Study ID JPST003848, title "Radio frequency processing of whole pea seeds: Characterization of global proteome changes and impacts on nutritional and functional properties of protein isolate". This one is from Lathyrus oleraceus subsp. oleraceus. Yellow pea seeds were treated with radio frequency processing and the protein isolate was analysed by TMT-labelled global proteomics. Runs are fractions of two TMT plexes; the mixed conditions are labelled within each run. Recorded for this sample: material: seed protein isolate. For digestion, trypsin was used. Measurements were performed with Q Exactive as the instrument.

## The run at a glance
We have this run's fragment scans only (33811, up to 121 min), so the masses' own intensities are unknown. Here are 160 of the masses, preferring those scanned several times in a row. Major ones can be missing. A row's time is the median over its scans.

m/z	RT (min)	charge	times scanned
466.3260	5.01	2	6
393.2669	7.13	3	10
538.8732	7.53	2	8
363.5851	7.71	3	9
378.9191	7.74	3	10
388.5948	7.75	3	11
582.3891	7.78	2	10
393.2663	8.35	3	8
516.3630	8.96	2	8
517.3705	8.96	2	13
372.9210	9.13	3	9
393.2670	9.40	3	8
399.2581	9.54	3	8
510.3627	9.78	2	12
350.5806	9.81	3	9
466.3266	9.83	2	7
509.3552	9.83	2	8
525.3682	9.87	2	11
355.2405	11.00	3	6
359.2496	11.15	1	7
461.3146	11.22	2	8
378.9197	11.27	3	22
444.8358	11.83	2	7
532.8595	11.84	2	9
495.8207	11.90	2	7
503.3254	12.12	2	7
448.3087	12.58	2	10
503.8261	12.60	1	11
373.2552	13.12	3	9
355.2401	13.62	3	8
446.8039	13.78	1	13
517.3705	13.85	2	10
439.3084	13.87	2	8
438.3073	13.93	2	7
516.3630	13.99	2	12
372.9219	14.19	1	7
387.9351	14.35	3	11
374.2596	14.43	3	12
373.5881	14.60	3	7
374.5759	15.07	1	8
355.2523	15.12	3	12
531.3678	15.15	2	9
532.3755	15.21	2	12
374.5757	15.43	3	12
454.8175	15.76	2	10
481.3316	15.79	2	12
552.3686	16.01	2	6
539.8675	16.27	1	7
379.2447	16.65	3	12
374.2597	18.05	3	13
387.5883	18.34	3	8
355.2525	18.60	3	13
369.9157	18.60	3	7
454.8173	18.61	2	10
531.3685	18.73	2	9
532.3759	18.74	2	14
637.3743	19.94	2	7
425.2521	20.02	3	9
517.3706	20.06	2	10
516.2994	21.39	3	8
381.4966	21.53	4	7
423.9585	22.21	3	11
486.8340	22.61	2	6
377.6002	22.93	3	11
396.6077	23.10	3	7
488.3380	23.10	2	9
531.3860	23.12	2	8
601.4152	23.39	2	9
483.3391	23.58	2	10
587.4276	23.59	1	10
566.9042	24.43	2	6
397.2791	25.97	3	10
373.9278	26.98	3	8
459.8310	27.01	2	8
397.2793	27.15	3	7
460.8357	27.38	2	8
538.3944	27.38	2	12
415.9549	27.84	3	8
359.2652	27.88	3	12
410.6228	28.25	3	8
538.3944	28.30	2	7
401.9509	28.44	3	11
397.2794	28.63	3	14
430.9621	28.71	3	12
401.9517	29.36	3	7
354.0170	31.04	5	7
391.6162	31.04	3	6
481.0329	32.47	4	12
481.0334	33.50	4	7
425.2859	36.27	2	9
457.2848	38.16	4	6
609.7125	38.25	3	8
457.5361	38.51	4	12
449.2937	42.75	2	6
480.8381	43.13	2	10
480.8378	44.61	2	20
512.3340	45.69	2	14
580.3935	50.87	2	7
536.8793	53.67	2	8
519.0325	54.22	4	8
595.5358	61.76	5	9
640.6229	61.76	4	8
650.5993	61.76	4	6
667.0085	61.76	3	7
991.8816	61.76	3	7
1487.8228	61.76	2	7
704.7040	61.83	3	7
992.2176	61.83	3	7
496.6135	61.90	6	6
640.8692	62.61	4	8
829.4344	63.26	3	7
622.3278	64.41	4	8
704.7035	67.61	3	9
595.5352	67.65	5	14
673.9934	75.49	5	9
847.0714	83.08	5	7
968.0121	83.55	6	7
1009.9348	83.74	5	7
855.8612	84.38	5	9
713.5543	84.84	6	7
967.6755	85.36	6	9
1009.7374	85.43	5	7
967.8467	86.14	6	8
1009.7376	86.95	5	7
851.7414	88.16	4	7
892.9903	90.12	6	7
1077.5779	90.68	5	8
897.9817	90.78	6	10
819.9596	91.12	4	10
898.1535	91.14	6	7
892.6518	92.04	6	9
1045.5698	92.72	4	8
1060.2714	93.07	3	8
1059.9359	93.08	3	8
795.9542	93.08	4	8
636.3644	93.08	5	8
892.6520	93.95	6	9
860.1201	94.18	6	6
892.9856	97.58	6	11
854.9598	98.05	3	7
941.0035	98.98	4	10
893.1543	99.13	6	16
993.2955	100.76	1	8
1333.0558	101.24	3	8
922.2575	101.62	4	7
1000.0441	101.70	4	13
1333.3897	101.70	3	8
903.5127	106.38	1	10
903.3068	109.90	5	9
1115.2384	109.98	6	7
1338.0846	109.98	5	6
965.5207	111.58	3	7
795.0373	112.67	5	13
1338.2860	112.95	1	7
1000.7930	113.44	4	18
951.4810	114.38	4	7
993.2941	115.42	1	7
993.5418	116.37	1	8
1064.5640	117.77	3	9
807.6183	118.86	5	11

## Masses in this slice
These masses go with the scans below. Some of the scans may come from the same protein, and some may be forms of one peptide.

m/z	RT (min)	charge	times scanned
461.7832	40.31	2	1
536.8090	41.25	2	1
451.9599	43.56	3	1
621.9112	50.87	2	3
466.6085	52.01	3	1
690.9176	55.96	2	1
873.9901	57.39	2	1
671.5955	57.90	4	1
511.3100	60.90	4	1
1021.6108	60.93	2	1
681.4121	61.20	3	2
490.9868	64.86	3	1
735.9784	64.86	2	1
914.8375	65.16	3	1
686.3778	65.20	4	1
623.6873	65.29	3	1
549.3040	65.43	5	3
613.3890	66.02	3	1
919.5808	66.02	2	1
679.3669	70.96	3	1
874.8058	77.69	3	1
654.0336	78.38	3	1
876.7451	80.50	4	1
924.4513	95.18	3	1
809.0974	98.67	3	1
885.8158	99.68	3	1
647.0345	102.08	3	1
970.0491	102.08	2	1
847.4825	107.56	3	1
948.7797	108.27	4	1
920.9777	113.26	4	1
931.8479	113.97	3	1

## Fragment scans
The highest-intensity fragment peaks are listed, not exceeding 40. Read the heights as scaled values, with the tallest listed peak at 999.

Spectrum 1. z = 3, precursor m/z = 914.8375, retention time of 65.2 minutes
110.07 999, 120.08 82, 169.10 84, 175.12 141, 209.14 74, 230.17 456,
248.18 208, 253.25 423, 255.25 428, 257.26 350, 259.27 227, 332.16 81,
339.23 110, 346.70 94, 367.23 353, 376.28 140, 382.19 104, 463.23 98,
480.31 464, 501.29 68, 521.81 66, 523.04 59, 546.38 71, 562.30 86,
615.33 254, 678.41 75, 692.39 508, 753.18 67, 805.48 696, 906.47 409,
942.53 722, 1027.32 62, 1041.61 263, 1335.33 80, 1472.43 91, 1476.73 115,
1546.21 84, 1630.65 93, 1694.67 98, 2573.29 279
Proposed peptide: [TMT6plex]-HIPDLHVLISTPFHPAYVTAER (fairly confident, 90%)
Source protein: Formate dehydrogenase, mitochondrial (KIW84_011478, A0A9D5BF11)
Assigned peaks:
| m/z | ion |
|---|---|
| 175.12 | y1 +R |
| 906.47 | y8 |
| 367.23 | b1 +[TMT6plex]-H |
| 480.31 | b2 +I |
| 692.39 | b4 +PD |
| 346.70 | b4 2+ |
| 805.48 | b5 +L |
| 942.53 | b6 +H |
| 1041.61 | b7 +V |
| 339.23 | a1 |
| 169.10 | int PA |
| 332.16 | int PAY |
| 382.19 | int PFH |
| 463.23 | int PDLH |
| 562.30 | int PDLHV |
| 110.07 | H immonium |
| 120.08 | F immonium |
| 230.17 | cleaved tag |

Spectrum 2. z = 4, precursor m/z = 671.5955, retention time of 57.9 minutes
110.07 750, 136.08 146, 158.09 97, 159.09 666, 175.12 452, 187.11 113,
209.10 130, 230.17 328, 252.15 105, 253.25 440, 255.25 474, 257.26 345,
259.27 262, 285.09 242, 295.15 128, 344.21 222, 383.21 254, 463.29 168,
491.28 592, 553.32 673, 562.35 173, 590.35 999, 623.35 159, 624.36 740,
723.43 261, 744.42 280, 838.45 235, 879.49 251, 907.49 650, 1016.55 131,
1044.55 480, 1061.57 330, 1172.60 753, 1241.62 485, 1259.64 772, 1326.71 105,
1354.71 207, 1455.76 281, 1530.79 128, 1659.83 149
Proposed peptide: [TMT6plex]-NFVPGYHQSITGEWDVAGIAHR (confident, 99%)
Source protein: Formate dehydrogenase, mitochondrial (KIW84_011478, A0A9D5BF11)
Assigned peaks:
| m/z | ion |
|---|---|
| 175.12 | y1 +R |
| 383.21 | y3 +AH |
| 553.32 | y5 +GI |
| 624.36 | y6 +A |
| 723.43 | y7 +V |
| 838.45 | y8 +D |
| 344.21 | b1 +[TMT6plex]-N |
| 491.28 | b2 +F |
| 590.35 | b3 +V |
| 744.42 | b5 +PG |
| 907.49 | b6 +Y |
| 1044.55 | b7 +H |
| 1172.60 | b8 +Q |
| 1259.64 | b9 +S |
| 1530.79 | b12 +ITG |
| 1659.83 | b13 +E |
| 158.09 | y1-NH3 |
| 295.15 | y2-NH3 |
| 1241.62 | b9-H2O |
| 1354.71 | b10-H2O |
| 1455.76 | b11-H2O |
| 463.29 | a2 |
| 562.35 | a3 |
| 879.49 | a6 |
| 1016.55 | a7 |
| 209.10 | int AH |
| 110.07 | H immonium |
| 136.08 | Y immonium |
| 159.09 | W immonium |
| 230.17 | cleaved tag |

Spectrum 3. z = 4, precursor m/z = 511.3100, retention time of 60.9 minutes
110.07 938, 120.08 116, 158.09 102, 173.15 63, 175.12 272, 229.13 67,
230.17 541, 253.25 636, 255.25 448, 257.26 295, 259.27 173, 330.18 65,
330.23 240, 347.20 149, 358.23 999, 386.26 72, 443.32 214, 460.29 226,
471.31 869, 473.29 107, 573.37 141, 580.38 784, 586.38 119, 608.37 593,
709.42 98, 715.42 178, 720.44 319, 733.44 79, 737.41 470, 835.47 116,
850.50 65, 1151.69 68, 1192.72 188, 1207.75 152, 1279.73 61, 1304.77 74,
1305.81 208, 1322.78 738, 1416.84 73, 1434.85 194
Proposed peptide: [TMT6plex]-QIHEIK[TMT6plex]DFLLTAR (confident, 99%)
Source protein: 60S ribosomal protein L38-1 (KIW84_072019, A0A9D4ZVH2)
Assigned peaks:
| m/z | ion |
|---|---|
| 175.12 | y1 +R |
| 347.20 | y3 +TA |
| 460.29 | y4 +L |
| 573.37 | y5 +L |
| 720.44 | y6 +F |
| 835.47 | y7 +D |
| 1192.72 | y8 +K[TMT6plex] |
| 1305.81 | y9 +I |
| 1434.85 | y10 +E |
| 358.23 | b1 +[TMT6plex]-Q |
| 471.31 | b2 +I |
| 608.37 | b3 +H |
| 737.41 | b4 +E |
| 850.50 | b5 +I |
| 1207.75 | b6 +K[TMT6plex] |
| 1322.78 | b7 +D |
| 158.09 | y1-NH3 |
| 229.13 | y2-NH3 |
| 330.18 | y3-NH3 |
| 1416.84 | y10-H2O |
| 709.42 | y10-NH3 2+ |
| 1304.77 | b7-H2O |
| 330.23 | a1 |
| 443.32 | a2 |
| 580.38 | a3 |
| 473.29 | int K[TMT6plex]D |
| 586.38 | int IK[TMT6plex]D |
| 715.42 | int EIK[TMT6plex]D |
| 733.44 | int IK[TMT6plex]DF |
| 110.07 | H immonium |
| 120.08 | F immonium |
| 230.17 | cleaved tag |

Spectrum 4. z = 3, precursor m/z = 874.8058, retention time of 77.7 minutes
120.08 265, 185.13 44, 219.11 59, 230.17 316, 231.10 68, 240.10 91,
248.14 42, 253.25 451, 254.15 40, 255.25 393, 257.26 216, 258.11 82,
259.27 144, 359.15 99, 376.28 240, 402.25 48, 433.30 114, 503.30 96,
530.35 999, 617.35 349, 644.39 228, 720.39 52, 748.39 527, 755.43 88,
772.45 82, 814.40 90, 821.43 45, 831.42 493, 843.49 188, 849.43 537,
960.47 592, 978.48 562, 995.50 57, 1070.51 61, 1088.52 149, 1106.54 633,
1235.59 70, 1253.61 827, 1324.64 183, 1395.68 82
Proposed peptide: [TMT6plex]-TATNMTEQFAALASIAQNPGK[TMT6plex] (confident, 99%)
Source protein: Puromycin-sensitive aminopeptidase (KIW84_070865, A0A9D4ZV57)
Assigned peaks:
| m/z | ion |
|---|---|
| 376.28 | y1 +K[TMT6plex] |
| 433.30 | y2 +G |
| 530.35 | y3 +P |
| 644.39 | y4 +N |
| 772.45 | y5 +Q |
| 843.49 | y6 +A |
| 402.25 | b2 +[TMT6plex]-TA |
| 503.30 | b3 +T |
| 617.35 | b4 +N |
| 748.39 | b5 +M |
| 849.43 | b6 +T |
| 978.48 | b7 +E |
| 1106.54 | b8 +Q |
| 1253.61 | b9 +F |
| 1324.64 | b10 +A |
| 1395.68 | b11 +A |
| 755.43 | y5-NH3 |
| 831.42 | b6-H2O |
| 960.47 | b7-H2O |
| 1088.52 | b8-H2O |
| 1235.59 | b9-H2O |
| 720.39 | a5 |
| 821.43 | a6 |
| 185.13 | int AL |
| 219.11 | int FA |
| 231.10 | int TE |
| 240.10 | int EQ-H2O |
| 258.11 | int EQ |
| 359.15 | int TEQ |
| 120.08 | F immonium |
| 230.17 | cleaved tag |

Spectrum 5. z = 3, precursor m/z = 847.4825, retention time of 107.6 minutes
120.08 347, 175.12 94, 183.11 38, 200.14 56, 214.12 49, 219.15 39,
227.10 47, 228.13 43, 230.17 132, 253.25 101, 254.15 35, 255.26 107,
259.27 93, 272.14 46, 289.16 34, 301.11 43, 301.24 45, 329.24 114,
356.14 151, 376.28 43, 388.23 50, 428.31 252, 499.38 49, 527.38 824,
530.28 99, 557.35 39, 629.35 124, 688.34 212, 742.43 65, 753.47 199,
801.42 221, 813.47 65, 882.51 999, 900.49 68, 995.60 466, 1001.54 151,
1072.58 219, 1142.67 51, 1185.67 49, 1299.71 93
Proposed peptide: [TMT6plex]-VVVPEELFVNIATVIGNEVNR (confident, 99%)
Source protein: Reticulon-like protein (KIW84_055382, A0A9D4WVM1)
Assigned peaks:
| m/z | ion |
|---|---|
| 175.12 | y1 +R |
| 289.16 | y2 +N |
| 388.23 | y3 +V |
| 688.34 | y6 +GNE |
| 801.42 | y7 +I |
| 900.49 | y8 +V |
| 1001.54 | y9 +T |
| 1072.58 | y10 +A |
| 1185.67 | y11 +I |
| 1299.71 | y12 +N |
| 329.24 | b1 +[TMT6plex]-V |
| 428.31 | b2 +V |
| 527.38 | b3 +V |
| 753.47 | b5 +PE |
| 882.51 | b6 +E |
| 995.60 | b7 +L |
| 1142.67 | b8 +F |
| 272.14 | y2-NH3 |
| 301.24 | a1 |
| 499.38 | a3 |
| 200.14 | int NI-CO |
| 214.12 | int VN |
| 227.10 | int PE |
| 228.13 | int NI |
| 301.11 | int GNE |
| 356.14 | int PEE |
| 120.08 | F immonium |
| 230.17 | cleaved tag |

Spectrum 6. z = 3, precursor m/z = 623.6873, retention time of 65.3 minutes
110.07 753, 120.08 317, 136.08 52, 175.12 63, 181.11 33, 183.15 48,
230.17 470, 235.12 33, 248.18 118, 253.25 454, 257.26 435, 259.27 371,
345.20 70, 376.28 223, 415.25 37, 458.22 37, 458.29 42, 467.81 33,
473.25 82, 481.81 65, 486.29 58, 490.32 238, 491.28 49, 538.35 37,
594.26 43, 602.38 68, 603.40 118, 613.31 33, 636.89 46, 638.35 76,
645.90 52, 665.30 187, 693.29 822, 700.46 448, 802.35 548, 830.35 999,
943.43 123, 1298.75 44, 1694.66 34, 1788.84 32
Proposed peptide: [+229.1629]-DQC[+45.9877]AHLLIPLNK[+229.1629] (fairly confident, 90%)
Source protein: NADH dehydrogenase [ubiquinone] 1 beta subcomplex subunit 7 (KIW84_066230, A0A9D5A8C7)
Assigned peaks:
| m/z | ion |
|---|---|
| 376.28 | y1 +K[+229.1629] |
| 490.32 | y2 +N |
| 603.40 | y3 +L |
| 700.46 | y4 +P |
| 345.20 | b1 +[+229.1629]-D |
| 473.25 | b2 +Q |
| 693.29 | b4 +C[+45.9877]A |
| 830.35 | b5 +H |
| 943.43 | b6 +L |
| 594.26 | a3 |
| 665.30 | a4 |
| 802.35 | a5 |
| 110.07 | H immonium |
| 230.17 | cleaved tag |

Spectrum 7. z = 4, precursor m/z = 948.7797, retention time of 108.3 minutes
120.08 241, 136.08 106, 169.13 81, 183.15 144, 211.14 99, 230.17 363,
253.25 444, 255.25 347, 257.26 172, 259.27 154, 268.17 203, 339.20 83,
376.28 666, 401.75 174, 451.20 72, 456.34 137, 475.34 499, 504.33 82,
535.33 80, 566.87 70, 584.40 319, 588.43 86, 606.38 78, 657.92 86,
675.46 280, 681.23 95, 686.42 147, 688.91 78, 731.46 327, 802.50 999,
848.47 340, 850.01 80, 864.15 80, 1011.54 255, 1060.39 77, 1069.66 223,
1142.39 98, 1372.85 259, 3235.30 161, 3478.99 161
Proposed peptide: [TMT6plex]-LIQFAPIGLVNMLNSGGAVQSLEFDDSASLVK[TMT6plex] (fairly confident, 90%)
Source protein: Galactinol--sucrose galactosyltransferase (RFS, Q8VWN6)
Assigned peaks:
| m/z | ion |
|---|---|
| 376.28 | y1 +K[TMT6plex] |
| 475.34 | y2 +V |
| 588.43 | y3 +L |
| 675.46 | y4 +S |
| 456.34 | b2 +[TMT6plex]-LI |
| 584.40 | b3 +Q |
| 731.46 | b4 +F |
| 802.50 | b5 +A |
| 1069.66 | b8 +PIG |
| 183.15 | int PI-CO |
| 211.14 | int PI |
| 268.17 | int PIG |
| 339.20 | int APIG |
| 120.08 | F immonium |
| 230.17 | cleaved tag |

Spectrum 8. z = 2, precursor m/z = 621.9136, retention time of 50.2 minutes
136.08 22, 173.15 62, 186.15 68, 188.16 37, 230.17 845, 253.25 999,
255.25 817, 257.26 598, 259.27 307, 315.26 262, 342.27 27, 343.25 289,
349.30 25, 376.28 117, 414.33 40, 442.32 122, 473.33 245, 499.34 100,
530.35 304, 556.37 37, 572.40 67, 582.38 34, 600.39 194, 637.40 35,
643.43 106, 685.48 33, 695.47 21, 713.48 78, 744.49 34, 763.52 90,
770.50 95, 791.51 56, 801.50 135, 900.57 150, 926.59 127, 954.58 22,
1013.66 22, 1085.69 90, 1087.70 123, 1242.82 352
Proposed peptide: [TMT6plex]-IVGTLGPK[TMT6plex] (confident, 99%)
Source protein: Pyruvate kinase (KIW84_062138, A0A9D4W506)
Assigned peaks:
| m/z | ion |
|---|---|
| 376.28 | y1 +K[TMT6plex] |
| 473.33 | y2 +P |
| 530.35 | y3 +G |
| 643.43 | y4 +L |
| 744.49 | y5 +T |
| 801.50 | y6 +G |
| 900.57 | y7 +V |
| 343.25 | b1 +[TMT6plex]-I |
| 442.32 | b2 +V |
| 499.34 | b3 +G |
| 600.39 | b4 +T |
| 713.48 | b5 +L |
| 770.50 | b6 +G |
| 582.38 | b4-H2O |
| 695.47 | b5-H2O |
| 315.26 | a1 |
| 414.33 | a2 |
| 572.40 | a4 |
| 685.48 | a5 |
| 1242.82 | precursor |
| 230.17 | cleaved tag |

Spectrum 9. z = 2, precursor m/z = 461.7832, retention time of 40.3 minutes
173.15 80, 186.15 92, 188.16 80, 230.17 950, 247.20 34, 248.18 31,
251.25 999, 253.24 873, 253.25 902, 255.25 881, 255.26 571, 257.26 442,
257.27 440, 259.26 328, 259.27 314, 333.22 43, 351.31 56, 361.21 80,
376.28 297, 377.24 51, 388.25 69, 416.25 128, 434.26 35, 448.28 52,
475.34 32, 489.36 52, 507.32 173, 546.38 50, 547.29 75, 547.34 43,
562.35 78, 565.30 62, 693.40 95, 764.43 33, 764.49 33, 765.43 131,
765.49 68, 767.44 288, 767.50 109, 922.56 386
Proposed peptide: none found

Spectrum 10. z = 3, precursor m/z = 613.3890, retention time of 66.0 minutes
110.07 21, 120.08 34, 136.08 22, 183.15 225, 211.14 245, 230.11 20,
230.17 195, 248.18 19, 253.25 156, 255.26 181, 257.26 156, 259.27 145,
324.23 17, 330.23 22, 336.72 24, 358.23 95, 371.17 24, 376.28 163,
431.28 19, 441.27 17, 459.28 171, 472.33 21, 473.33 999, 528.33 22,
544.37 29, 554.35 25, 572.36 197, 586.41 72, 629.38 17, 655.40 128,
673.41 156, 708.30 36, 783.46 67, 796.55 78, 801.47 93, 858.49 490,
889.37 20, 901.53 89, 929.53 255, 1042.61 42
Proposed peptide: [TMT6plex]-QTLTQGAIPLIPK[TMT6plex] (confident, 99%)
Source protein: NADH dehydrogenase [ubiquinone] 1 beta subcomplex subunit 7 (KIW84_066230, A0A9D5A8C7)
Assigned peaks:
| m/z | ion |
|---|---|
| 376.28 | y1 +K[TMT6plex] |
| 473.33 | y2 +P |
| 586.41 | y3 +I |
| 796.55 | y5 +PL |
| 358.23 | b1 +[TMT6plex]-Q |
| 459.28 | b2 +T |
| 572.36 | b3 +L |
| 673.41 | b4 +T |
| 801.47 | b5 +Q |
| 858.49 | b6 +G |
| 929.53 | b7 +A |
| 1042.61 | b8 +I |
| 441.27 | b2-H2O |
| 554.35 | b3-H2O |
| 655.40 | b4-H2O |
| 783.46 | b5-H2O |
| 330.23 | a1 |
| 431.28 | a2 |
| 544.37 | a3 |
| 901.53 | a7 |
| 183.15 | int IP-CO |
| 211.14 | int IP |
| 230.11 | int TQ |
| 324.23 | int IPL |
| 230.17 | cleaved tag |

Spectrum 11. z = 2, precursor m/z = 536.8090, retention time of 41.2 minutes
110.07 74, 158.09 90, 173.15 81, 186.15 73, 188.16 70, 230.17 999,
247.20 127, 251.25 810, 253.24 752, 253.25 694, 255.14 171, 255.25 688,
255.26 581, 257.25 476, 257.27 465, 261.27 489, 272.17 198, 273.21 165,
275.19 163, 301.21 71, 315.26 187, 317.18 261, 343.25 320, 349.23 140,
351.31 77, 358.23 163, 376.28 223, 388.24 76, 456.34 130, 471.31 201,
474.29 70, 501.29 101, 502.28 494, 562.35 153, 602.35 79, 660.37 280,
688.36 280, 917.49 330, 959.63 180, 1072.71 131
Proposed peptide: [TMT6plex]-ASNWIPR (fairly confident, 90%)
Source protein: Eukaryotic translation initiation factor isoform 4G-1 (KIW84_040287, A0A9D4X4U4)
Assigned peaks:
| m/z | ion |
|---|---|
| 272.17 | y2 +PR |
| 301.21 | b1 +[TMT6plex]-A |
| 388.24 | b2 +S |
| 502.28 | b3 +N |
| 688.36 | b4 +W |
| 158.09 | y1-NH3 |
| 255.14 | y2-NH3 |
| 273.21 | a1 |
| 474.29 | a3 |
| 660.37 | a4 |
| 230.17 | cleaved tag |

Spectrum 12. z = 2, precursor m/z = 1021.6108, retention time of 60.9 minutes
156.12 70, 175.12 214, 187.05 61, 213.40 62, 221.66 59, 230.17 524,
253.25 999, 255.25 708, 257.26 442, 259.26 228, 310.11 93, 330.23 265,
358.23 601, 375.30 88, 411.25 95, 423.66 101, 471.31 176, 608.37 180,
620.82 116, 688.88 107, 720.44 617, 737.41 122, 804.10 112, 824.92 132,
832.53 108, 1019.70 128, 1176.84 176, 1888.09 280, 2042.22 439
Same neutral mass as scan 3, at another charge and at about the same time. Shared peaks include that scan's b1, b2, b3, b4, y1 and y6.
Proposed peptide: [TMT6plex]-QIHEIK[TMT6plex]DFLLTAR (confident, 99%)
Source protein: 60S ribosomal protein L38-1 (KIW84_072019, A0A9D4ZVH2)
Assigned peaks:
| m/z | ion |
|---|---|
| 175.12 | y1 +R |
| 720.44 | y6 |
| 358.23 | b1 +[TMT6plex]-Q |
| 471.31 | b2 +I |
| 608.37 | b3 +H |
| 737.41 | b4 +E |
| 330.23 | a1 |
| 2042.22 | precursor |
| 230.17 | cleaved tag |

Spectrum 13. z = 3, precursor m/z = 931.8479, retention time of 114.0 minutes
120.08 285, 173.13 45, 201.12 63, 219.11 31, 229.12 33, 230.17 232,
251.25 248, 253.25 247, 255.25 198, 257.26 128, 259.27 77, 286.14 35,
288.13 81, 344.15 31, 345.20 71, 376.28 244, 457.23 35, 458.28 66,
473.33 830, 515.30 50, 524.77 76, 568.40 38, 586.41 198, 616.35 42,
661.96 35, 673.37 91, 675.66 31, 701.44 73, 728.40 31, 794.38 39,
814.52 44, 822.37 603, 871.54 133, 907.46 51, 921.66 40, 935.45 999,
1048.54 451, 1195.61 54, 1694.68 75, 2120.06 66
Proposed peptide: [+229.1629]-DIGTGC[+45.9877]LLFASLLDDIGIDLPK[+229.1629] (fairly confident, 90%)
Source protein: Eukaryotic translation initiation factor isoform 4G-1 (KIW84_040287, A0A9D4X4U4)
Assigned peaks:
| m/z | ion |
|---|---|
| 376.28 | y1 +K[+229.1629] |
| 473.33 | y2 +P |
| 586.41 | y3 +L |
| 701.44 | y4 +D |
| 814.52 | y5 +I |
| 871.54 | y6 +G |
| 345.20 | b1 +[+229.1629]-D |
| 458.28 | b2 +I |
| 515.30 | b3 +G |
| 616.35 | b4 +T |
| 673.37 | b5 +G |
| 822.37 | b6 +C[+45.9877] |
| 935.45 | b7 +L |
| 1048.54 | b8 +L |
| 1195.61 | b9 +F |
| 568.40 | y3-H2O |
| 794.38 | a6 |
| 907.46 | a7 |
| 173.13 | int SL-CO |
| 201.12 | int SL |
| 219.11 | int FA |
| 229.12 | int LD |
| 286.14 | int DIG |
| 344.15 | int LDD |
| 457.23 | int LLDD |
| 120.08 | F immonium |
| 230.17 | cleaved tag |

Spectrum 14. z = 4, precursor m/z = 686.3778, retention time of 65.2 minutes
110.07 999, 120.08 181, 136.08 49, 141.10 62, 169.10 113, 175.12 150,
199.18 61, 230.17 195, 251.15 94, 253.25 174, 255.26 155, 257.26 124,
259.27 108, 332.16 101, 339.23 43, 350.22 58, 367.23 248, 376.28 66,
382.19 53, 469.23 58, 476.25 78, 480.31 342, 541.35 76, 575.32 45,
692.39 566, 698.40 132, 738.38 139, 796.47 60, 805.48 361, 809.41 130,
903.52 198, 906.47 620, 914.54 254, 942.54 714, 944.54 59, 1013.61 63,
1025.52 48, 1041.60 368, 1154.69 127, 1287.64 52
The same neutral mass as scan 1, at another charge and at about the same time. The peaks in common include that scan's b1, b2, b4, b5, b6, b7, y1 and y8.
Proposed peptide: [TMT6plex]-HIPDLHVLISTPFHPAYVTAER (confident, 99%)
Source protein: Formate dehydrogenase, mitochondrial (KIW84_011478, A0A9D5BF11)
Assigned peaks:
| m/z | ion |
|---|---|
| 175.12 | y1 +R |
| 476.25 | y4 +TAE |
| 575.32 | y5 +V |
| 738.38 | y6 +Y |
| 809.41 | y7 +A |
| 906.47 | y8 +P |
| 1287.64 | y11 +PFH |
| 367.23 | b1 +[TMT6plex]-H |
| 480.31 | b2 +I |
| 692.39 | b4 +PD |
| 805.48 | b5 +L |
| 942.54 | b6 +H |
| 1041.60 | b7 +V |
| 1154.69 | b8 +L |
| 1025.52 | y9-H2O |
| 339.23 | a1 |
| 914.54 | a6 |
| 1013.61 | a7 |
| 141.10 | int PA-CO |
| 169.10 | int PA |
| 251.15 | int LH |
| 332.16 | int PAY |
| 350.22 | int LHV |
| 382.19 | int PFH |
| 110.07 | H immonium |
| 120.08 | F immonium |
| 136.08 | Y immonium |
| 230.17 | cleaved tag |

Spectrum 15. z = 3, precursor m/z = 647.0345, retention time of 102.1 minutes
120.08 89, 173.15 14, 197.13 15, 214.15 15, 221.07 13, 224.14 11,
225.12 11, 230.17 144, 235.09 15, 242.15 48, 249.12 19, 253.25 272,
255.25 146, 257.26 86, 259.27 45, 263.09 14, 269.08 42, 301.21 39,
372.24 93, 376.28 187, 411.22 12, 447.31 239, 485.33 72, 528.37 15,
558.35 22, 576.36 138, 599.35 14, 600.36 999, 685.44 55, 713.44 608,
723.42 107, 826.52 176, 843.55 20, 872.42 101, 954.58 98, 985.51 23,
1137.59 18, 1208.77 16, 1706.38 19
Proposed peptide: [+229.1629]-AAIDILQLC[+45.9877]FEAK[+229.1629] (fairly confident, 90%)
Source protein: 26S proteasome non-ATPase regulatory subunit 12 A, variant 2 (KIW84_071340, A0A9D4ZVW5)
Assigned peaks:
| m/z | ion |
|---|---|
| 376.28 | y1 +K[+229.1629] |
| 447.31 | y2 +A |
| 576.36 | y3 +E |
| 723.42 | y4 +F |
| 872.42 | y5 +C[+45.9877] |
| 985.51 | y6 +L |
| 301.21 | b1 +[+229.1629]-A |
| 372.24 | b2 +A |
| 485.33 | b3 +I |
| 600.36 | b4 +D |
| 713.44 | b5 +I |
| 826.52 | b6 +L |
| 954.58 | b7 +Q |
| 558.35 | y3-H2O |
| 685.44 | a5 |
| 214.15 | int LQ-CO |
| 235.09 | int LC[+45.9877]-CO |
| 242.15 | int LQ |
| 263.09 | int LC[+45.9877] |
| 120.08 | F immonium |
| 230.17 | cleaved tag |

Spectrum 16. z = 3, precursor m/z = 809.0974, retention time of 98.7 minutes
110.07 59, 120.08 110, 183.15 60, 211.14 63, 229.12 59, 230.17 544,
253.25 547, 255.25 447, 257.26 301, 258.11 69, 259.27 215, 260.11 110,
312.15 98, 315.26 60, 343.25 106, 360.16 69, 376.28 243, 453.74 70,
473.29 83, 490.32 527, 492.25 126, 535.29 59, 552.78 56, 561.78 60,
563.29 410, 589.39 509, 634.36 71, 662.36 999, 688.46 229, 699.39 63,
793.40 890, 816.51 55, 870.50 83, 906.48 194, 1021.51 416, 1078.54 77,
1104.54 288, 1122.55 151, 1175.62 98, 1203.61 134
Proposed peptide: [+229.1629]-LC[+45.9877]AVMLDTVGAEMQVVNK[+229.1629] (fairly confident, 90%)
Source protein: Pyruvate kinase (KIW84_062138, A0A9D4W506)
Assigned peaks:
| m/z | ion |
|---|---|
| 376.28 | y1 +K[+229.1629] |
| 490.32 | y2 +N |
| 589.39 | y3 +V |
| 688.46 | y4 +V |
| 816.51 | y5 +Q |
| 343.25 | b1 +[+229.1629]-L |
| 492.25 | b2 +C[+45.9877] |
| 563.29 | b3 +A |
| 662.36 | b4 +V |
| 793.40 | b5 +M |
| 906.48 | b6 +L |
| 1021.51 | b7 +D |
| 1122.55 | b8 +T |
| 473.29 | y2-NH3 |
| 1104.54 | b8-H2O |
| 1203.61 | b9-H2O |
| 315.26 | a1 |
| 535.29 | a3 |
| 634.36 | a4 |
| 229.12 | int LD |
| 258.11 | int GAE |
| 260.11 | int MQ |
| 360.16 | int MLD |
| 230.17 | cleaved tag |

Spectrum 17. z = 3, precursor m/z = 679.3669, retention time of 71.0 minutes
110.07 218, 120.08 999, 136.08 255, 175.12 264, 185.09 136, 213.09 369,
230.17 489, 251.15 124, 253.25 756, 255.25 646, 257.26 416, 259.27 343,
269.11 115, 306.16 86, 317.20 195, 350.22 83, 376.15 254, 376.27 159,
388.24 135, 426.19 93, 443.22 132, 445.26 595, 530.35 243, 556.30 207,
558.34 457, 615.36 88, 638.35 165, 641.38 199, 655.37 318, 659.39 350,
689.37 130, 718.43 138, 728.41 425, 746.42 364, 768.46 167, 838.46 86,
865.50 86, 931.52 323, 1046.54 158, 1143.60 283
Proposed peptide: [TMT6plex]-SAGLTSFPDYLVLHMR (confident, 99%)
Source protein: Ubiquitin carboxyl-terminal hydrolase (KIW84_056941, A0A9D5AN76)
Assigned peaks:
| m/z | ion |
|---|---|
| 175.12 | y1 +R |
| 306.16 | y2 +M |
| 443.22 | y3 +H |
| 556.30 | y4 +L |
| 655.37 | y5 +V |
| 768.46 | y6 +L |
| 931.52 | y7 +Y |
| 1046.54 | y8 +D |
| 1143.60 | y9 +P |
| 317.20 | b1 +[TMT6plex]-S |
| 388.24 | b2 +A |
| 445.26 | b3 +G |
| 558.34 | b4 +L |
| 659.39 | b5 +T |
| 746.42 | b6 +S |
| 426.19 | y3-NH3 |
| 638.35 | y5-NH3 |
| 641.38 | b5-H2O |
| 728.41 | b6-H2O |
| 530.35 | a4 |
| 718.43 | a6 |
| 185.09 | int PD-CO |
| 213.09 | int PD |
| 251.15 | int LH |
| 269.11 | int HM |
| 350.22 | int VLH |
| 376.15 | int PDY |
| 110.07 | H immonium |
| 120.08 | F immonium |
| 136.08 | Y immonium |
| 230.17 | cleaved tag |

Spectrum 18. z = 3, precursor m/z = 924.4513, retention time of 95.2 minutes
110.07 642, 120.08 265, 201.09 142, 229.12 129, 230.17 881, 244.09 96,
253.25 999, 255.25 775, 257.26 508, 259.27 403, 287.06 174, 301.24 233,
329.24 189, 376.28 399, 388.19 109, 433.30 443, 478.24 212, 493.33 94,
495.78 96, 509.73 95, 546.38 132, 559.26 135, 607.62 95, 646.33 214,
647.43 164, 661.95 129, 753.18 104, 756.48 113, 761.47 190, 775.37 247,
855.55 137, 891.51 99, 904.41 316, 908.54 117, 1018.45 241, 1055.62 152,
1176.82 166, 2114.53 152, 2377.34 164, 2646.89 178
Proposed peptide: [+229.1629]-VC[+45.9877]PAEENVEAIC[+45.9877]HFFNTIGK[+229.1629] (fairly confident, 90%)
Source protein: Eukaryotic translation initiation factor isoform 4G-1 (KIW84_040287, A0A9D4X4U4)
Assigned peaks:
| m/z | ion |
|---|---|
| 376.28 | y1 +K[+229.1629] |
| 433.30 | y2 +G |
| 546.38 | y3 +I |
| 647.43 | y4 +T |
| 761.47 | y5 +N |
| 908.54 | y6 +F |
| 329.24 | b1 +[+229.1629]-V |
| 478.24 | b2 +C[+45.9877] |
| 646.33 | b4 +PA |
| 775.37 | b5 +E |
| 904.41 | b6 +E |
| 1018.45 | b7 +N |
| 891.51 | y6-NH3 |
| 301.24 | a1 |
| 201.09 | int AE |
| 229.12 | int VE |
| 244.09 | int EN |
| 287.06 | int C[+45.9877]H |
| 110.07 | H immonium |
| 120.08 | F immonium |
| 230.17 | cleaved tag |

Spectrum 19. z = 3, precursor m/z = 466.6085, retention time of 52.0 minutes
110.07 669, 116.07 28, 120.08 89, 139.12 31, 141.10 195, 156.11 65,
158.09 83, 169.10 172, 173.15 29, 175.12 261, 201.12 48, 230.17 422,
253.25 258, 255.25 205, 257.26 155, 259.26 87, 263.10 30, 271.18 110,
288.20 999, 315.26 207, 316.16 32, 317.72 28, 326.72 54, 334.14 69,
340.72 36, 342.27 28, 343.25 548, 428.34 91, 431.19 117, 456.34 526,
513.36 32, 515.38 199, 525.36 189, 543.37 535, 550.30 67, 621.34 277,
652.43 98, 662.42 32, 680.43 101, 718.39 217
Proposed peptide: [TMT6plex]-LLSHPAFDLR (confident, 99%)
Source protein: Puromycin-sensitive aminopeptidase (KIW84_070865, A0A9D4ZV57)
Assigned peaks:
| m/z | ion |
|---|---|
| 175.12 | y1 +R |
| 288.20 | y2 +L |
| 550.30 | y4 +FD |
| 621.34 | y5 +A |
| 718.39 | y6 +P |
| 343.25 | b1 +[TMT6plex]-L |
| 456.34 | b2 +L |
| 543.37 | b3 +S |
| 680.43 | b4 +H |
| 340.72 | b4 2+ |
| 158.09 | y1-NH3 |
| 271.18 | y2-NH3 |
| 525.36 | b3-H2O |
| 662.42 | b4-H2O |
| 315.26 | a1 |
| 428.34 | a2 |
| 515.38 | a3 |
| 652.43 | a4 |
| 141.10 | int PA-CO |
| 169.10 | int PA |
| 201.12 | int LS |
| 263.10 | int FD |
| 316.16 | int PAF |
| 334.14 | int AFD |
| 431.19 | int PAFD |
| 110.07 | H immonium |
| 120.08 | F immonium |
| 230.17 | cleaved tag |

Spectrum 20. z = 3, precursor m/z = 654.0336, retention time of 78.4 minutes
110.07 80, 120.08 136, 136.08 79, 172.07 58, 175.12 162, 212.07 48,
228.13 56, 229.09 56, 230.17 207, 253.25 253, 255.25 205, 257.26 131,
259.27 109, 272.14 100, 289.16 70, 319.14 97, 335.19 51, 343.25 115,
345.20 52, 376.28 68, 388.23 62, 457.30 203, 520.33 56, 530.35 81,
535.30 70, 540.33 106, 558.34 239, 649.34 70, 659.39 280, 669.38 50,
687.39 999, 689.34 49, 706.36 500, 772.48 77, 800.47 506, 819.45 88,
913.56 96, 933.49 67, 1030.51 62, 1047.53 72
Proposed peptide: [TMT6plex]-LNTELLNNLGNFVNR (confident, 99%)
Source protein: methionine--tRNA ligase (KIW84_073848, A0A9D4ZZL0)
Assigned peaks:
| m/z | ion |
|---|---|
| 175.12 | y1 +R |
| 289.16 | y2 +N |
| 388.23 | y3 +V |
| 535.30 | y4 +F |
| 649.34 | y5 +N |
| 706.36 | y6 +G |
| 819.45 | y7 +L |
| 933.49 | y8 +N |
| 1047.53 | y9 +N |
| 343.25 | b1 +[TMT6plex]-L |
| 457.30 | b2 +N |
| 558.34 | b3 +T |
| 687.39 | b4 +E |
| 800.47 | b5 +L |
| 913.56 | b6 +L |
| 272.14 | y2-NH3 |
| 689.34 | y6-NH3 |
| 1030.51 | y9-NH3 |
| 540.33 | b3-H2O |
| 669.38 | b4-H2O |
| 530.35 | a3 |
| 659.39 | a4 |
| 772.48 | a5 |
| 172.07 | int GN |
| 228.13 | int LN |
| 229.09 | int NN |
| 319.14 | int GNF |
| 120.08 | F immonium |
| 230.17 | cleaved tag |

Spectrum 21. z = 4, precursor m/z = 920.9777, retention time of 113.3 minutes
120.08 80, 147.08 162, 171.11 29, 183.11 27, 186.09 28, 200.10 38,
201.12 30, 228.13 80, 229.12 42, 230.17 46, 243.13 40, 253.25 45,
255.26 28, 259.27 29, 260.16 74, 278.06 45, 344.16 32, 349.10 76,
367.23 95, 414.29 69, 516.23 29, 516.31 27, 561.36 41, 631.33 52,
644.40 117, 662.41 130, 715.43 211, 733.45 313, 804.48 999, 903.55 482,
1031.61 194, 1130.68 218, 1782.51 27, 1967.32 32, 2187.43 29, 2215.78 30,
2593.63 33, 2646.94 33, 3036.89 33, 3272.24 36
Proposed peptide: [+229.1629]-AIFTAAVQVISSSSGQAVLDAQASDIEAC[+45.9877]QALLQ (fairly confident, 90%)
Source protein: Eukaryotic translation initiation factor isoform 4G-1 (KIW84_040287, A0A9D4X4U4)
Assigned peaks:
| m/z | ion |
|---|---|
| 147.08 | y1 +Q |
| 260.16 | y2 +L |
| 414.29 | b2 +[+229.1629]-AI |
| 561.36 | b3 +F |
| 662.41 | b4 +T |
| 733.45 | b5 +A |
| 804.48 | b6 +A |
| 903.55 | b7 +V |
| 1031.61 | b8 +Q |
| 1130.68 | b9 +V |
| 243.13 | y2-NH3 |
| 644.40 | b4-H2O |
| 715.43 | b5-H2O |
| 171.11 | int AV |
| 183.11 | int IS-H2O |
| 186.09 | int GQ |
| 200.10 | int QA |
| 201.12 | int IS |
| 228.13 | int VQ |
| 229.12 | int LD |
| 278.06 | int C[+45.9877]Q |
| 344.16 | int SGQA |
| 349.10 | int AC[+45.9877]Q |
| 120.08 | F immonium |
| 230.17 | cleaved tag |

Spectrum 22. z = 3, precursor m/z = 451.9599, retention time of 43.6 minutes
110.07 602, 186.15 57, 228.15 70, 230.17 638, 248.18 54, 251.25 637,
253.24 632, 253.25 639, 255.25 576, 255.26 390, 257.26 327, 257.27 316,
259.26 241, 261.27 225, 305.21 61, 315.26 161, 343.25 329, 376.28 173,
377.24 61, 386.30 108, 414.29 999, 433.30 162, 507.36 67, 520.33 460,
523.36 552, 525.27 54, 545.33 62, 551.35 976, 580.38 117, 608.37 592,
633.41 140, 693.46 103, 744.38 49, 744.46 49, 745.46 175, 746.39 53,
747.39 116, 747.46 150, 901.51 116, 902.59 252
Proposed peptide: [TMT6plex]-LAHGLLSGK[TMT6plex] (confident, 99%)
Source protein: Ubiquitin carboxyl-terminal hydrolase (KIW84_056941, A0A9D5AN76)
Assigned peaks:
| m/z | ion |
|---|---|
| 376.28 | y1 +K[TMT6plex] |
| 433.30 | y2 +G |
| 520.33 | y3 +S |
| 633.41 | y4 +L |
| 343.25 | b1 +[TMT6plex]-L |
| 414.29 | b2 +A |
| 551.35 | b3 +H |
| 608.37 | b4 +G |
| 315.26 | a1 |
| 386.30 | a2 |
| 523.36 | a3 |
| 580.38 | a4 |
| 110.07 | H immonium |
| 230.17 | cleaved tag |

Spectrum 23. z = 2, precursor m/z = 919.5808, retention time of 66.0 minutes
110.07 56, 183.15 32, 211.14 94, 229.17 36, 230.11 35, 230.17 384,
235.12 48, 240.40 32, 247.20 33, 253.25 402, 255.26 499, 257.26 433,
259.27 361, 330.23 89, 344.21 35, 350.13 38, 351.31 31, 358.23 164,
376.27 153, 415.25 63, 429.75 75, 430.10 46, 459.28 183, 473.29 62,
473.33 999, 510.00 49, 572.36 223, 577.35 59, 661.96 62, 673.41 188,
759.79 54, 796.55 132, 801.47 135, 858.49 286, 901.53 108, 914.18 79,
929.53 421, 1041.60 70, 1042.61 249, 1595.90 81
The same neutral mass as scan 10, in a different charge state and at about the same time. Recurring here: scan 10's b4, b5, b6, b7, b8, y1, y2 and y5.
Proposed peptide: [TMT6plex]-QTLTQGAIPLIPK[TMT6plex] (confident, 99%)
Source protein: NADH dehydrogenase [ubiquinone] 1 beta subcomplex subunit 7 (KIW84_066230, A0A9D5A8C7)
Assigned peaks:
| m/z | ion |
|---|---|
| 376.27 | y1 +K[TMT6plex] |
| 473.33 | y2 +P |
| 796.55 | y5 +PLI |
| 358.23 | b1 +[TMT6plex]-Q |
| 459.28 | b2 +T |
| 572.36 | b3 +L |
| 673.41 | b4 +T |
| 801.47 | b5 +Q |
| 858.49 | b6 +G |
| 929.53 | b7 +A |
| 1042.61 | b8 +I |
| 330.23 | a1 |
| 901.53 | a7 |
| 183.15 | int IP-CO |
| 211.14 | int IP |
| 230.11 | int TQ |
| 230.17 | cleaved tag |

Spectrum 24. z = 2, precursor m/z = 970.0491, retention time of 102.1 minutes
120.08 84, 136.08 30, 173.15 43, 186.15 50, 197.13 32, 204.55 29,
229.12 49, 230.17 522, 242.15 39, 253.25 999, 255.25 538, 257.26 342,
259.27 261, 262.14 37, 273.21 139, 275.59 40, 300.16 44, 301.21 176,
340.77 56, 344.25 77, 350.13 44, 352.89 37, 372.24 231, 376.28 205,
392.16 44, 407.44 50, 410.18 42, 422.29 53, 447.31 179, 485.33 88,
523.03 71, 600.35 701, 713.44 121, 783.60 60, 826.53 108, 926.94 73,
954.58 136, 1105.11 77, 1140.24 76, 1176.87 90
The same neutral mass as scan 15, in a different charge state and at about the same time. The peaks in common include that scan's b2, b3, b4, b5, b6, b7, y1 and y2.
Proposed peptide: [+229.1629]-AAIDILQLC[+45.9877]FEAK[+229.1629] (fairly confident, 90%)
Source protein: 26S proteasome non-ATPase regulatory subunit 12 A, variant 2 (KIW84_071340, A0A9D4ZVW5)
Assigned peaks:
| m/z | ion |
|---|---|
| 376.28 | y1 +K[+229.1629] |
| 447.31 | y2 +A |
| 301.21 | b1 +[+229.1629]-A |
| 372.24 | b2 +A |
| 485.33 | b3 +I |
| 600.35 | b4 +D |
| 713.44 | b5 +I |
| 826.53 | b6 +L |
| 954.58 | b7 +Q |
| 273.21 | a1 |
| 344.25 | a2 |
| 300.16 | int AID |
| 120.08 | F immonium |
| 230.17 | cleaved tag |

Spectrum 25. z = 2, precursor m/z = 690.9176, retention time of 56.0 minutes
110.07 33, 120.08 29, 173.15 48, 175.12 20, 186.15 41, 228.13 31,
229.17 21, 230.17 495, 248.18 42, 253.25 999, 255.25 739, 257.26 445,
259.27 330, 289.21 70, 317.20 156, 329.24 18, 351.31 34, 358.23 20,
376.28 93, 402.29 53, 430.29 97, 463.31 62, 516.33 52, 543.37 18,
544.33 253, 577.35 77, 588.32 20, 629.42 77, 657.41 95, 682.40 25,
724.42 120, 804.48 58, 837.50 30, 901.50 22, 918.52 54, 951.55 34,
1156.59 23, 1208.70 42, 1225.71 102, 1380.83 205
Proposed peptide: [TMT6plex]-SLNIFNSK[TMT6plex] (confident, 99%)
Source protein: Puromycin-sensitive aminopeptidase (KIW84_070865, A0A9D4ZV57)
Assigned peaks:
| m/z | ion |
|---|---|
| 376.28 | y1 +K[TMT6plex] |
| 463.31 | y2 +S |
| 577.35 | y3 +N |
| 724.42 | y4 +F |
| 837.50 | y5 +I |
| 951.55 | y6 +N |
| 317.20 | b1 +[TMT6plex]-S |
| 430.29 | b2 +L |
| 544.33 | b3 +N |
| 657.41 | b4 +I |
| 804.48 | b5 +F |
| 918.52 | b6 +N |
| 901.50 | b6-NH3 |
| 289.21 | a1 |
| 402.29 | a2 |
| 516.33 | a3 |
| 629.42 | a4 |
| 682.40 | precursor-NH3 2+ |
| 1380.83 | precursor |
| 120.08 | F immonium |
| 230.17 | cleaved tag |

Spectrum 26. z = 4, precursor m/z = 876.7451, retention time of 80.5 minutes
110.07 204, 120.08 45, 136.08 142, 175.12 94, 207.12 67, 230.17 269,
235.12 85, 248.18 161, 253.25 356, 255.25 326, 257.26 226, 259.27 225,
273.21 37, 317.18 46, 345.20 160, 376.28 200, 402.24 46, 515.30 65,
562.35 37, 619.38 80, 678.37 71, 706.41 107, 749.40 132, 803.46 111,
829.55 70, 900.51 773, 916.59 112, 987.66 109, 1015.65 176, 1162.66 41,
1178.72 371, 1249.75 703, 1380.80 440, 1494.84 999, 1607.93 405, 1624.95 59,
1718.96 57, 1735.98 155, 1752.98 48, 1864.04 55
Proposed peptide: [TMT6plex]-K[TMT6plex]LESVYAMNLQQIDNSVVIPPSGWK[TMT6plex] (confident, 99%)
Source protein: Ubiquitin carboxyl-terminal hydrolase (KIW84_056941, A0A9D5AN76)
Assigned peaks:
| m/z | ion |
|---|---|
| 376.28 | y1 +K[TMT6plex] |
| 562.35 | y2 +W |
| 619.38 | y3 +G |
| 706.41 | y4 +S |
| 803.46 | y5 +P |
| 402.24 | y5 2+ |
| 900.51 | y6 +P |
| 829.55 | b3 +[TMT6plex]-K[TMT6plex]LE |
| 916.59 | b4 +S |
| 1015.65 | b5 +V |
| 1178.72 | b6 +Y |
| 1249.75 | b7 +A |
| 1380.80 | b8 +M |
| 1494.84 | b9 +N |
| 1607.93 | b10 +L |
| 1735.98 | b11 +Q |
| 1864.04 | b12 +Q |
| 345.20 | y4-NH3 2+ |
| 1718.96 | b11-NH3 |
| 987.66 | a5 |
| 136.08 | Y immonium |
| 230.17 | cleaved tag |

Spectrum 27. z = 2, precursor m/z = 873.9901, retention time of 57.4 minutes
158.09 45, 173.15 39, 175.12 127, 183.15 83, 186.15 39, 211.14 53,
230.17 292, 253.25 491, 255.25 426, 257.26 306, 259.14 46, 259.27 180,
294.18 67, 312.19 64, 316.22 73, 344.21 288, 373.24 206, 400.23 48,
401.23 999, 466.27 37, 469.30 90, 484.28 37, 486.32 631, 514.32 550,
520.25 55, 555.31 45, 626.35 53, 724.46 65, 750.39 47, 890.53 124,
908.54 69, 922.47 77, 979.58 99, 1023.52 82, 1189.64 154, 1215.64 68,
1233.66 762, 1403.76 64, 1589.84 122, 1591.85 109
Proposed peptide: [TMT6plex]-NGIPLTTAAAANFTR (confident, 99%)
Source protein: Proteasome subunit beta (KIW84_025552, A0A9D4YKS7)
Assigned peaks:
| m/z | ion |
|---|---|
| 175.12 | y1 +R |
| 750.39 | y7 |
| 922.47 | y9 +TA |
| 1023.52 | y10 +T |
| 1233.66 | y12 +PL |
| 1403.76 | y14 +GI |
| 344.21 | b1 +[TMT6plex]-N |
| 401.23 | b2 +G |
| 514.32 | b3 +I |
| 724.46 | b5 +PL |
| 158.09 | y1-NH3 |
| 259.14 | y2-NH3 |
| 520.25 | y4-NH3 |
| 1215.64 | y12-H2O |
| 908.54 | b7-H2O |
| 979.58 | b8-H2O |
| 316.22 | a1 |
| 373.24 | a2 |
| 486.32 | a3 |
| 183.15 | int IP-CO |
| 211.14 | int IP |
| 294.18 | int PLT-H2O |
| 312.19 | int PLT |
| 484.28 | int PLTTA |
| 555.31 | int PLTTAA |
| 230.17 | cleaved tag |

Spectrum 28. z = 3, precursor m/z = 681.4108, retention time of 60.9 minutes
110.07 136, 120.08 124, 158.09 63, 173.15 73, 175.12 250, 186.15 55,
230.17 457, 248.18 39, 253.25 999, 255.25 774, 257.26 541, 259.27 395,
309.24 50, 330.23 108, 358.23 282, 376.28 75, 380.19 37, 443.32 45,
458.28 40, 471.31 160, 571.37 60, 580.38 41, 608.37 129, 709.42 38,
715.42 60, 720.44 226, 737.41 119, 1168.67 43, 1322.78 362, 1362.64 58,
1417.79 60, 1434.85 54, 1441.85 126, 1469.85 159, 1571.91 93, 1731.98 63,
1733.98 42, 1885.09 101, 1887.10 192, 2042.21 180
The same neutral mass as scan 3, at another charge and at about the same time. Recurring here: scan 3's b1, b2, b3, b4, b7, y1, y6 and y10.
Proposed peptide: [TMT6plex]-QIHEIK[TMT6plex]DFLLTAR (confident, 99%)
Source protein: 60S ribosomal protein L38-1 (KIW84_072019, A0A9D4ZVH2)
Assigned peaks:
| m/z | ion |
|---|---|
| 175.12 | y1 +R |
| 720.44 | y6 |
| 1434.85 | y10 |
| 1571.91 | y11 +H |
| 358.23 | b1 +[TMT6plex]-Q |
| 471.31 | b2 +I |
| 608.37 | b3 +H |
| 737.41 | b4 +E |
| 1322.78 | b7 +IK[TMT6plex]D |
| 1469.85 | b8 +F |
| 158.09 | y1-NH3 |
| 709.42 | y10-NH3 2+ |
| 330.23 | a1 |
| 443.32 | a2 |
| 580.38 | a3 |
| 1441.85 | a8 |
| 2042.21 | precursor |
| 380.19 | int IHE |
| 715.42 | int EIK[TMT6plex]D |
| 110.07 | H immonium |
| 120.08 | F immonium |
| 230.17 | cleaved tag |

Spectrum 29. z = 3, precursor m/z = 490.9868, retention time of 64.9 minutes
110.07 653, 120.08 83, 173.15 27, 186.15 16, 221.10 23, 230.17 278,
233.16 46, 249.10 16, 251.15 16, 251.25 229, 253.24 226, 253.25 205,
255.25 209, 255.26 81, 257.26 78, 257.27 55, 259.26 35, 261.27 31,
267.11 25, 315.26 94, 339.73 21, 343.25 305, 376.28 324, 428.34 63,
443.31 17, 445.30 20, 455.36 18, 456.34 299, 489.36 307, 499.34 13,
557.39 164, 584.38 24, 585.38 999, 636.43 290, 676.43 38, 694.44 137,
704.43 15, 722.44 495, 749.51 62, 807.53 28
Proposed peptide: [TMT6plex]-LIEHLFLK[TMT6plex] (confident, 99%)
Source protein: Eukaryotic translation initiation factor isoform 4G-1 (KIW84_040287, A0A9D4X4U4)
Assigned peaks:
| m/z | ion |
|---|---|
| 376.28 | y1 +K[TMT6plex] |
| 489.36 | y2 +L |
| 636.43 | y3 +F |
| 749.51 | y4 +L |
| 343.25 | b1 +[TMT6plex]-L |
| 456.34 | b2 +I |
| 585.38 | b3 +E |
| 722.44 | b4 +H |
| 704.43 | b4-H2O |
| 315.26 | a1 |
| 428.34 | a2 |
| 557.39 | a3 |
| 694.44 | a4 |
| 249.10 | int EH-H2O |
| 251.15 | int HL |
| 267.11 | int EH |
| 110.07 | H immonium |
| 120.08 | F immonium |
| 230.17 | cleaved tag |

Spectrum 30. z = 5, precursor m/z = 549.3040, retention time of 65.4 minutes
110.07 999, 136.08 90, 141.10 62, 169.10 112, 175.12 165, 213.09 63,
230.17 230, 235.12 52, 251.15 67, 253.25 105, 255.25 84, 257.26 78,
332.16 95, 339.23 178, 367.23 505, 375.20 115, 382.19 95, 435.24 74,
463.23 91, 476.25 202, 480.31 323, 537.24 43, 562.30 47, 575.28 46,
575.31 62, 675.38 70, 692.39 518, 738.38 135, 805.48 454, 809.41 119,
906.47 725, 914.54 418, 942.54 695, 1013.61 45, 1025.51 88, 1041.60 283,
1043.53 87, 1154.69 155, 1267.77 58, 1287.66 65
Same neutral mass as scan 14, in a different charge state and at about the same time. Recurring here: scan 14's b8, y1, y4, y5, y6, y7, y8 and y11.
Proposed peptide: [TMT6plex]-HIPDLHVLISTPFHPAYVTAER (confident, 99%)
Source protein: Formate dehydrogenase, mitochondrial (KIW84_011478, A0A9D5BF11)
Assigned peaks:
| m/z | ion |
|---|---|
| 175.12 | y1 +R |
| 375.20 | y3 +AE |
| 476.25 | y4 +T |
| 575.31 | y5 +V |
| 738.38 | y6 +Y |
| 809.41 | y7 +A |
| 906.47 | y8 +P |
| 1043.53 | y9 +H |
| 1287.66 | y11 +PF |
| 367.23 | b1 +[TMT6plex]-H |
| 480.31 | b2 +I |
| 692.39 | b4 +PD |
| 805.48 | b5 +L |
| 942.54 | b6 +H |
| 1041.60 | b7 +V |
| 1154.69 | b8 +L |
| 1267.77 | b9 +I |
| 1025.51 | y9-H2O |
| 339.23 | a1 |
| 914.54 | a6 |
| 1013.61 | a7 |
| 141.10 | int PA-CO |
| 169.10 | int PA |
| 213.09 | int PD |
| 235.12 | int HP |
| 251.15 | int LH |
| 332.16 | int PAY |
| 382.19 | int PFH |
| 463.23 | int PDLH |
| 562.30 | int PDLHV |
| 675.38 | int PDLHVL |
| 110.07 | H immonium |
| 136.08 | Y immonium |
| 230.17 | cleaved tag |

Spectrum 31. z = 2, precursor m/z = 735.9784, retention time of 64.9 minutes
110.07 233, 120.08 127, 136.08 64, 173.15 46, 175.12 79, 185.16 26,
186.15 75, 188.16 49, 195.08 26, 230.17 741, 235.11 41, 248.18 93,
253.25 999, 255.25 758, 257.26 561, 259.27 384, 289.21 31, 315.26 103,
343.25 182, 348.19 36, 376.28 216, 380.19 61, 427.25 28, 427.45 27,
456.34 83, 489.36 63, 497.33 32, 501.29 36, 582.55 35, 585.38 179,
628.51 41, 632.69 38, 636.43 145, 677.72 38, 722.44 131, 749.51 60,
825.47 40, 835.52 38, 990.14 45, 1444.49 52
Same neutral mass as scan 29, in a different charge state and at about the same time. Shared peaks include that scan's b1, b2, b3, b4, y1, y2, y3 and y4.
Proposed peptide: [TMT6plex]-LIEHLFLK[TMT6plex] (confident, 99%)
Source protein: Eukaryotic translation initiation factor isoform 4G-1 (KIW84_040287, A0A9D4X4U4)
Assigned peaks:
| m/z | ion |
|---|---|
| 376.28 | y1 +K[TMT6plex] |
| 489.36 | y2 +L |
| 636.43 | y3 +F |
| 749.51 | y4 +L |
| 343.25 | b1 +[TMT6plex]-L |
| 456.34 | b2 +I |
| 585.38 | b3 +E |
| 722.44 | b4 +H |
| 835.52 | b5 +L |
| 315.26 | a1 |
| 380.19 | int IEH |
| 110.07 | H immonium |
| 120.08 | F immonium |
| 230.17 | cleaved tag |

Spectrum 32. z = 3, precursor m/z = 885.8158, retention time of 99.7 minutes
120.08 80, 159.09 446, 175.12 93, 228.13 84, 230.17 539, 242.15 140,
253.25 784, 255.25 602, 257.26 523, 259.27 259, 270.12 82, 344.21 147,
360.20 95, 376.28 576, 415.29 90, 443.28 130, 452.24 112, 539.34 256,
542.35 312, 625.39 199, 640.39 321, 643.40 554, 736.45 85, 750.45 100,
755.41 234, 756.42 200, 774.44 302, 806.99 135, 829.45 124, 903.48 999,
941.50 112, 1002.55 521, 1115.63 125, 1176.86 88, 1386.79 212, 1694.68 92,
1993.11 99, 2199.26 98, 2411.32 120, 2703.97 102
Proposed peptide: [TMT6plex]-NVVTMEVIQWTALWDTYK[TMT6plex] (confident, 99%)
Source protein: 26S proteasome non-ATPase regulatory subunit 12 A, variant 2 (KIW84_071340, A0A9D4ZVW5)
Assigned peaks:
| m/z | ion |
|---|---|
| 376.28 | y1 +K[TMT6plex] |
| 539.34 | y2 +Y |
| 640.39 | y3 +T |
| 755.41 | y4 +D |
| 941.50 | y5 +W |
| 344.21 | b1 +[TMT6plex]-N |
| 443.28 | b2 +V |
| 542.35 | b3 +V |
| 643.40 | b4 +T |
| 774.44 | b5 +M |
| 903.48 | b6 +E |
| 1002.55 | b7 +V |
| 1115.63 | b8 +I |
| 625.39 | b4-H2O |
| 756.42 | b5-H2O |
| 415.29 | a2 |
| 242.15 | int IQ |
| 159.09 | W immonium |
| 230.17 | cleaved tag |

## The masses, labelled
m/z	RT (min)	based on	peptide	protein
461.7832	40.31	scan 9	not assigned	-
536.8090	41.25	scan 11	[TMT6plex]-ASNWIPR	Eukaryotic translation initiation factor isoform 4G-1 (A0A9D4X4U4)
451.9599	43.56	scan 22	[TMT6plex]-LAHGLLSGK[TMT6plex]	Ubiquitin carboxyl-terminal hydrolase (A0A9D5AN76)
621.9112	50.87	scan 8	[TMT6plex]-IVGTLGPK[TMT6plex]	Pyruvate kinase (A0A9D4W506)
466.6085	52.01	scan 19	[TMT6plex]-LLSHPAFDLR	Puromycin-sensitive aminopeptidase (A0A9D4ZV57)
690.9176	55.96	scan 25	[TMT6plex]-SLNIFNSK[TMT6plex]	Puromycin-sensitive aminopeptidase (A0A9D4ZV57)
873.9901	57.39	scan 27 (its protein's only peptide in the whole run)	[TMT6plex]-NGIPLTTAAAANFTR	Proteasome subunit beta (A0A9D4YKS7) (rests on one peptide)
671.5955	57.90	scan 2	[TMT6plex]-NFVPGYHQSITGEWDVAGIAHR	Formate dehydrogenase, mitochondrial (A0A9D5BF11)
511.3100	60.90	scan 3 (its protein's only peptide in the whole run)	[TMT6plex]-QIHEIK[TMT6plex]DFLLTAR	60S ribosomal protein L38-1 (A0A9D4ZVH2) (rests on one peptide)
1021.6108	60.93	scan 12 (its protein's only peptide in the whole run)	[TMT6plex]-QIHEIK[TMT6plex]DFLLTAR	60S ribosomal protein L38-1 (A0A9D4ZVH2) (rests on one peptide)
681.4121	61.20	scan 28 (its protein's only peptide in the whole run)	[TMT6plex]-QIHEIK[TMT6plex]DFLLTAR	60S ribosomal protein L38-1 (A0A9D4ZVH2) (rests on one peptide)
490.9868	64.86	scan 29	[TMT6plex]-LIEHLFLK[TMT6plex]	Eukaryotic translation initiation factor isoform 4G-1 (A0A9D4X4U4)
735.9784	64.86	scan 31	[TMT6plex]-LIEHLFLK[TMT6plex]	Eukaryotic translation initiation factor isoform 4G-1 (A0A9D4X4U4)
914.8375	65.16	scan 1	[TMT6plex]-HIPDLHVLISTPFHPAYVTAER	Formate dehydrogenase, mitochondrial (A0A9D5BF11)
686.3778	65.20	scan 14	[TMT6plex]-HIPDLHVLISTPFHPAYVTAER	Formate dehydrogenase, mitochondrial (A0A9D5BF11)
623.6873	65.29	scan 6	[+229.1629]-DQC[+45.9877]AHLLIPLNK[+229.1629]	NADH dehydrogenase [ubiquinone] 1 beta subcomplex subunit 7 (A0A9D5A8C7)
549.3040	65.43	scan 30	[TMT6plex]-HIPDLHVLISTPFHPAYVTAER	Formate dehydrogenase, mitochondrial (A0A9D5BF11)
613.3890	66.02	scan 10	[TMT6plex]-QTLTQGAIPLIPK[TMT6plex]	NADH dehydrogenase [ubiquinone] 1 beta subcomplex subunit 7 (A0A9D5A8C7)
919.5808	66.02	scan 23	[TMT6plex]-QTLTQGAIPLIPK[TMT6plex]	NADH dehydrogenase [ubiquinone] 1 beta subcomplex subunit 7 (A0A9D5A8C7)
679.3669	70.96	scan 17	[TMT6plex]-SAGLTSFPDYLVLHMR	Ubiquitin carboxyl-terminal hydrolase (A0A9D5AN76)
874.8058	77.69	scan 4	[TMT6plex]-TATNMTEQFAALASIAQNPGK[TMT6plex]	Puromycin-sensitive aminopeptidase (A0A9D4ZV57)
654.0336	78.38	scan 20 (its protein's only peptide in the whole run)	[TMT6plex]-LNTELLNNLGNFVNR	methionine--tRNA ligase (A0A9D4ZZL0) (rests on one peptide)
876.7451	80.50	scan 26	[TMT6plex]-K[TMT6plex]LESVYAMNLQQIDNSVVIPPSGWK[TMT6plex]	Ubiquitin carboxyl-terminal hydrolase (A0A9D5AN76)
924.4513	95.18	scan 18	[+229.1629]-VC[+45.9877]PAEENVEAIC[+45.9877]HFFNTIGK[+229.1629]	Eukaryotic translation initiation factor isoform 4G-1 (A0A9D4X4U4)
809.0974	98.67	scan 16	[+229.1629]-LC[+45.9877]AVMLDTVGAEMQVVNK[+229.1629]	Pyruvate kinase (A0A9D4W506)
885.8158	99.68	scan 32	[TMT6plex]-NVVTMEVIQWTALWDTYK[TMT6plex]	26S proteasome non-ATPase regulatory subunit 12 A, variant 2 (A0A9D4ZVW5)
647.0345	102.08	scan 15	[+229.1629]-AAIDILQLC[+45.9877]FEAK[+229.1629]	26S proteasome non-ATPase regulatory subunit 12 A, variant 2 (A0A9D4ZVW5)
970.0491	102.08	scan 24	[+229.1629]-AAIDILQLC[+45.9877]FEAK[+229.1629]	26S proteasome non-ATPase regulatory subunit 12 A, variant 2 (A0A9D4ZVW5)
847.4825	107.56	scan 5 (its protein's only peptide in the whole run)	[TMT6plex]-VVVPEELFVNIATVIGNEVNR	Reticulon-like protein (A0A9D4WVM1) (rests on one peptide)
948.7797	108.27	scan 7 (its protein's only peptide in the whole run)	[TMT6plex]-LIQFAPIGLVNMLNSGGAVQSLEFDDSASLVK[TMT6plex]	RFS (rests on one peptide)
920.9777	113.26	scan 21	[+229.1629]-AIFTAAVQVISSSSGQAVLDAQASDIEAC[+45.9877]QALLQ	Eukaryotic translation initiation factor isoform 4G-1 (A0A9D4X4U4)
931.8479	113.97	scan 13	[+229.1629]-DIGTGC[+45.9877]LLFASLLDDIGIDLPK[+229.1629]	Eukaryotic translation initiation factor isoform 4G-1 (A0A9D4X4U4)

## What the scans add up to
- Scans 1, 2, 14 and 30: 2 peptides of Formate dehydrogenase, mitochondrial (KIW84_011478, A0A9D5BF11). These scans cover residues 84-105 and 162-183 of its 376 residues.
- Scans 4, 19 and 25: 3 peptides of Puromycin-sensitive aminopeptidase (KIW84_070865, A0A9D4ZV57). These scans cover residues 364-371, 817-837 and 879-888 of its 981 residues.
- Scans 6, 10 and 23: 2 peptides of NADH dehydrogenase [ubiquinone] 1 beta subcomplex subunit 7 (KIW84_066230, A0A9D5A8C7). These scans cover residues 28-39 and 86-98 of its 102 residues.
- Scans 8 and 16: 2 peptides of Pyruvate kinase (KIW84_062138, A0A9D4W506). These scans cover residues 32-39 and 86-103 of its 527 residues.
- Scans 11, 13, 18, 21, 29 and 31: 5 peptides of Eukaryotic translation initiation factor isoform 4G-1 (KIW84_040287, A0A9D4X4U4). These scans cover residues 363-382, 426-432, 666-673, 680-701 and 739-772 of its 772 residues.
- Scans 15, 24 and 32: 2 peptides of 26S proteasome non-ATPase regulatory subunit 12 A, variant 2 (KIW84_071340, A0A9D4ZVW5). These scans cover residues 33-45 and 298-315 of its 441 residues.
- Scans 17, 22 and 26: 3 peptides of Ubiquitin carboxyl-terminal hydrolase (KIW84_056941, A0A9D5AN76). These scans cover residues 155-179, 364-372 and 550-565 of its 807 residues.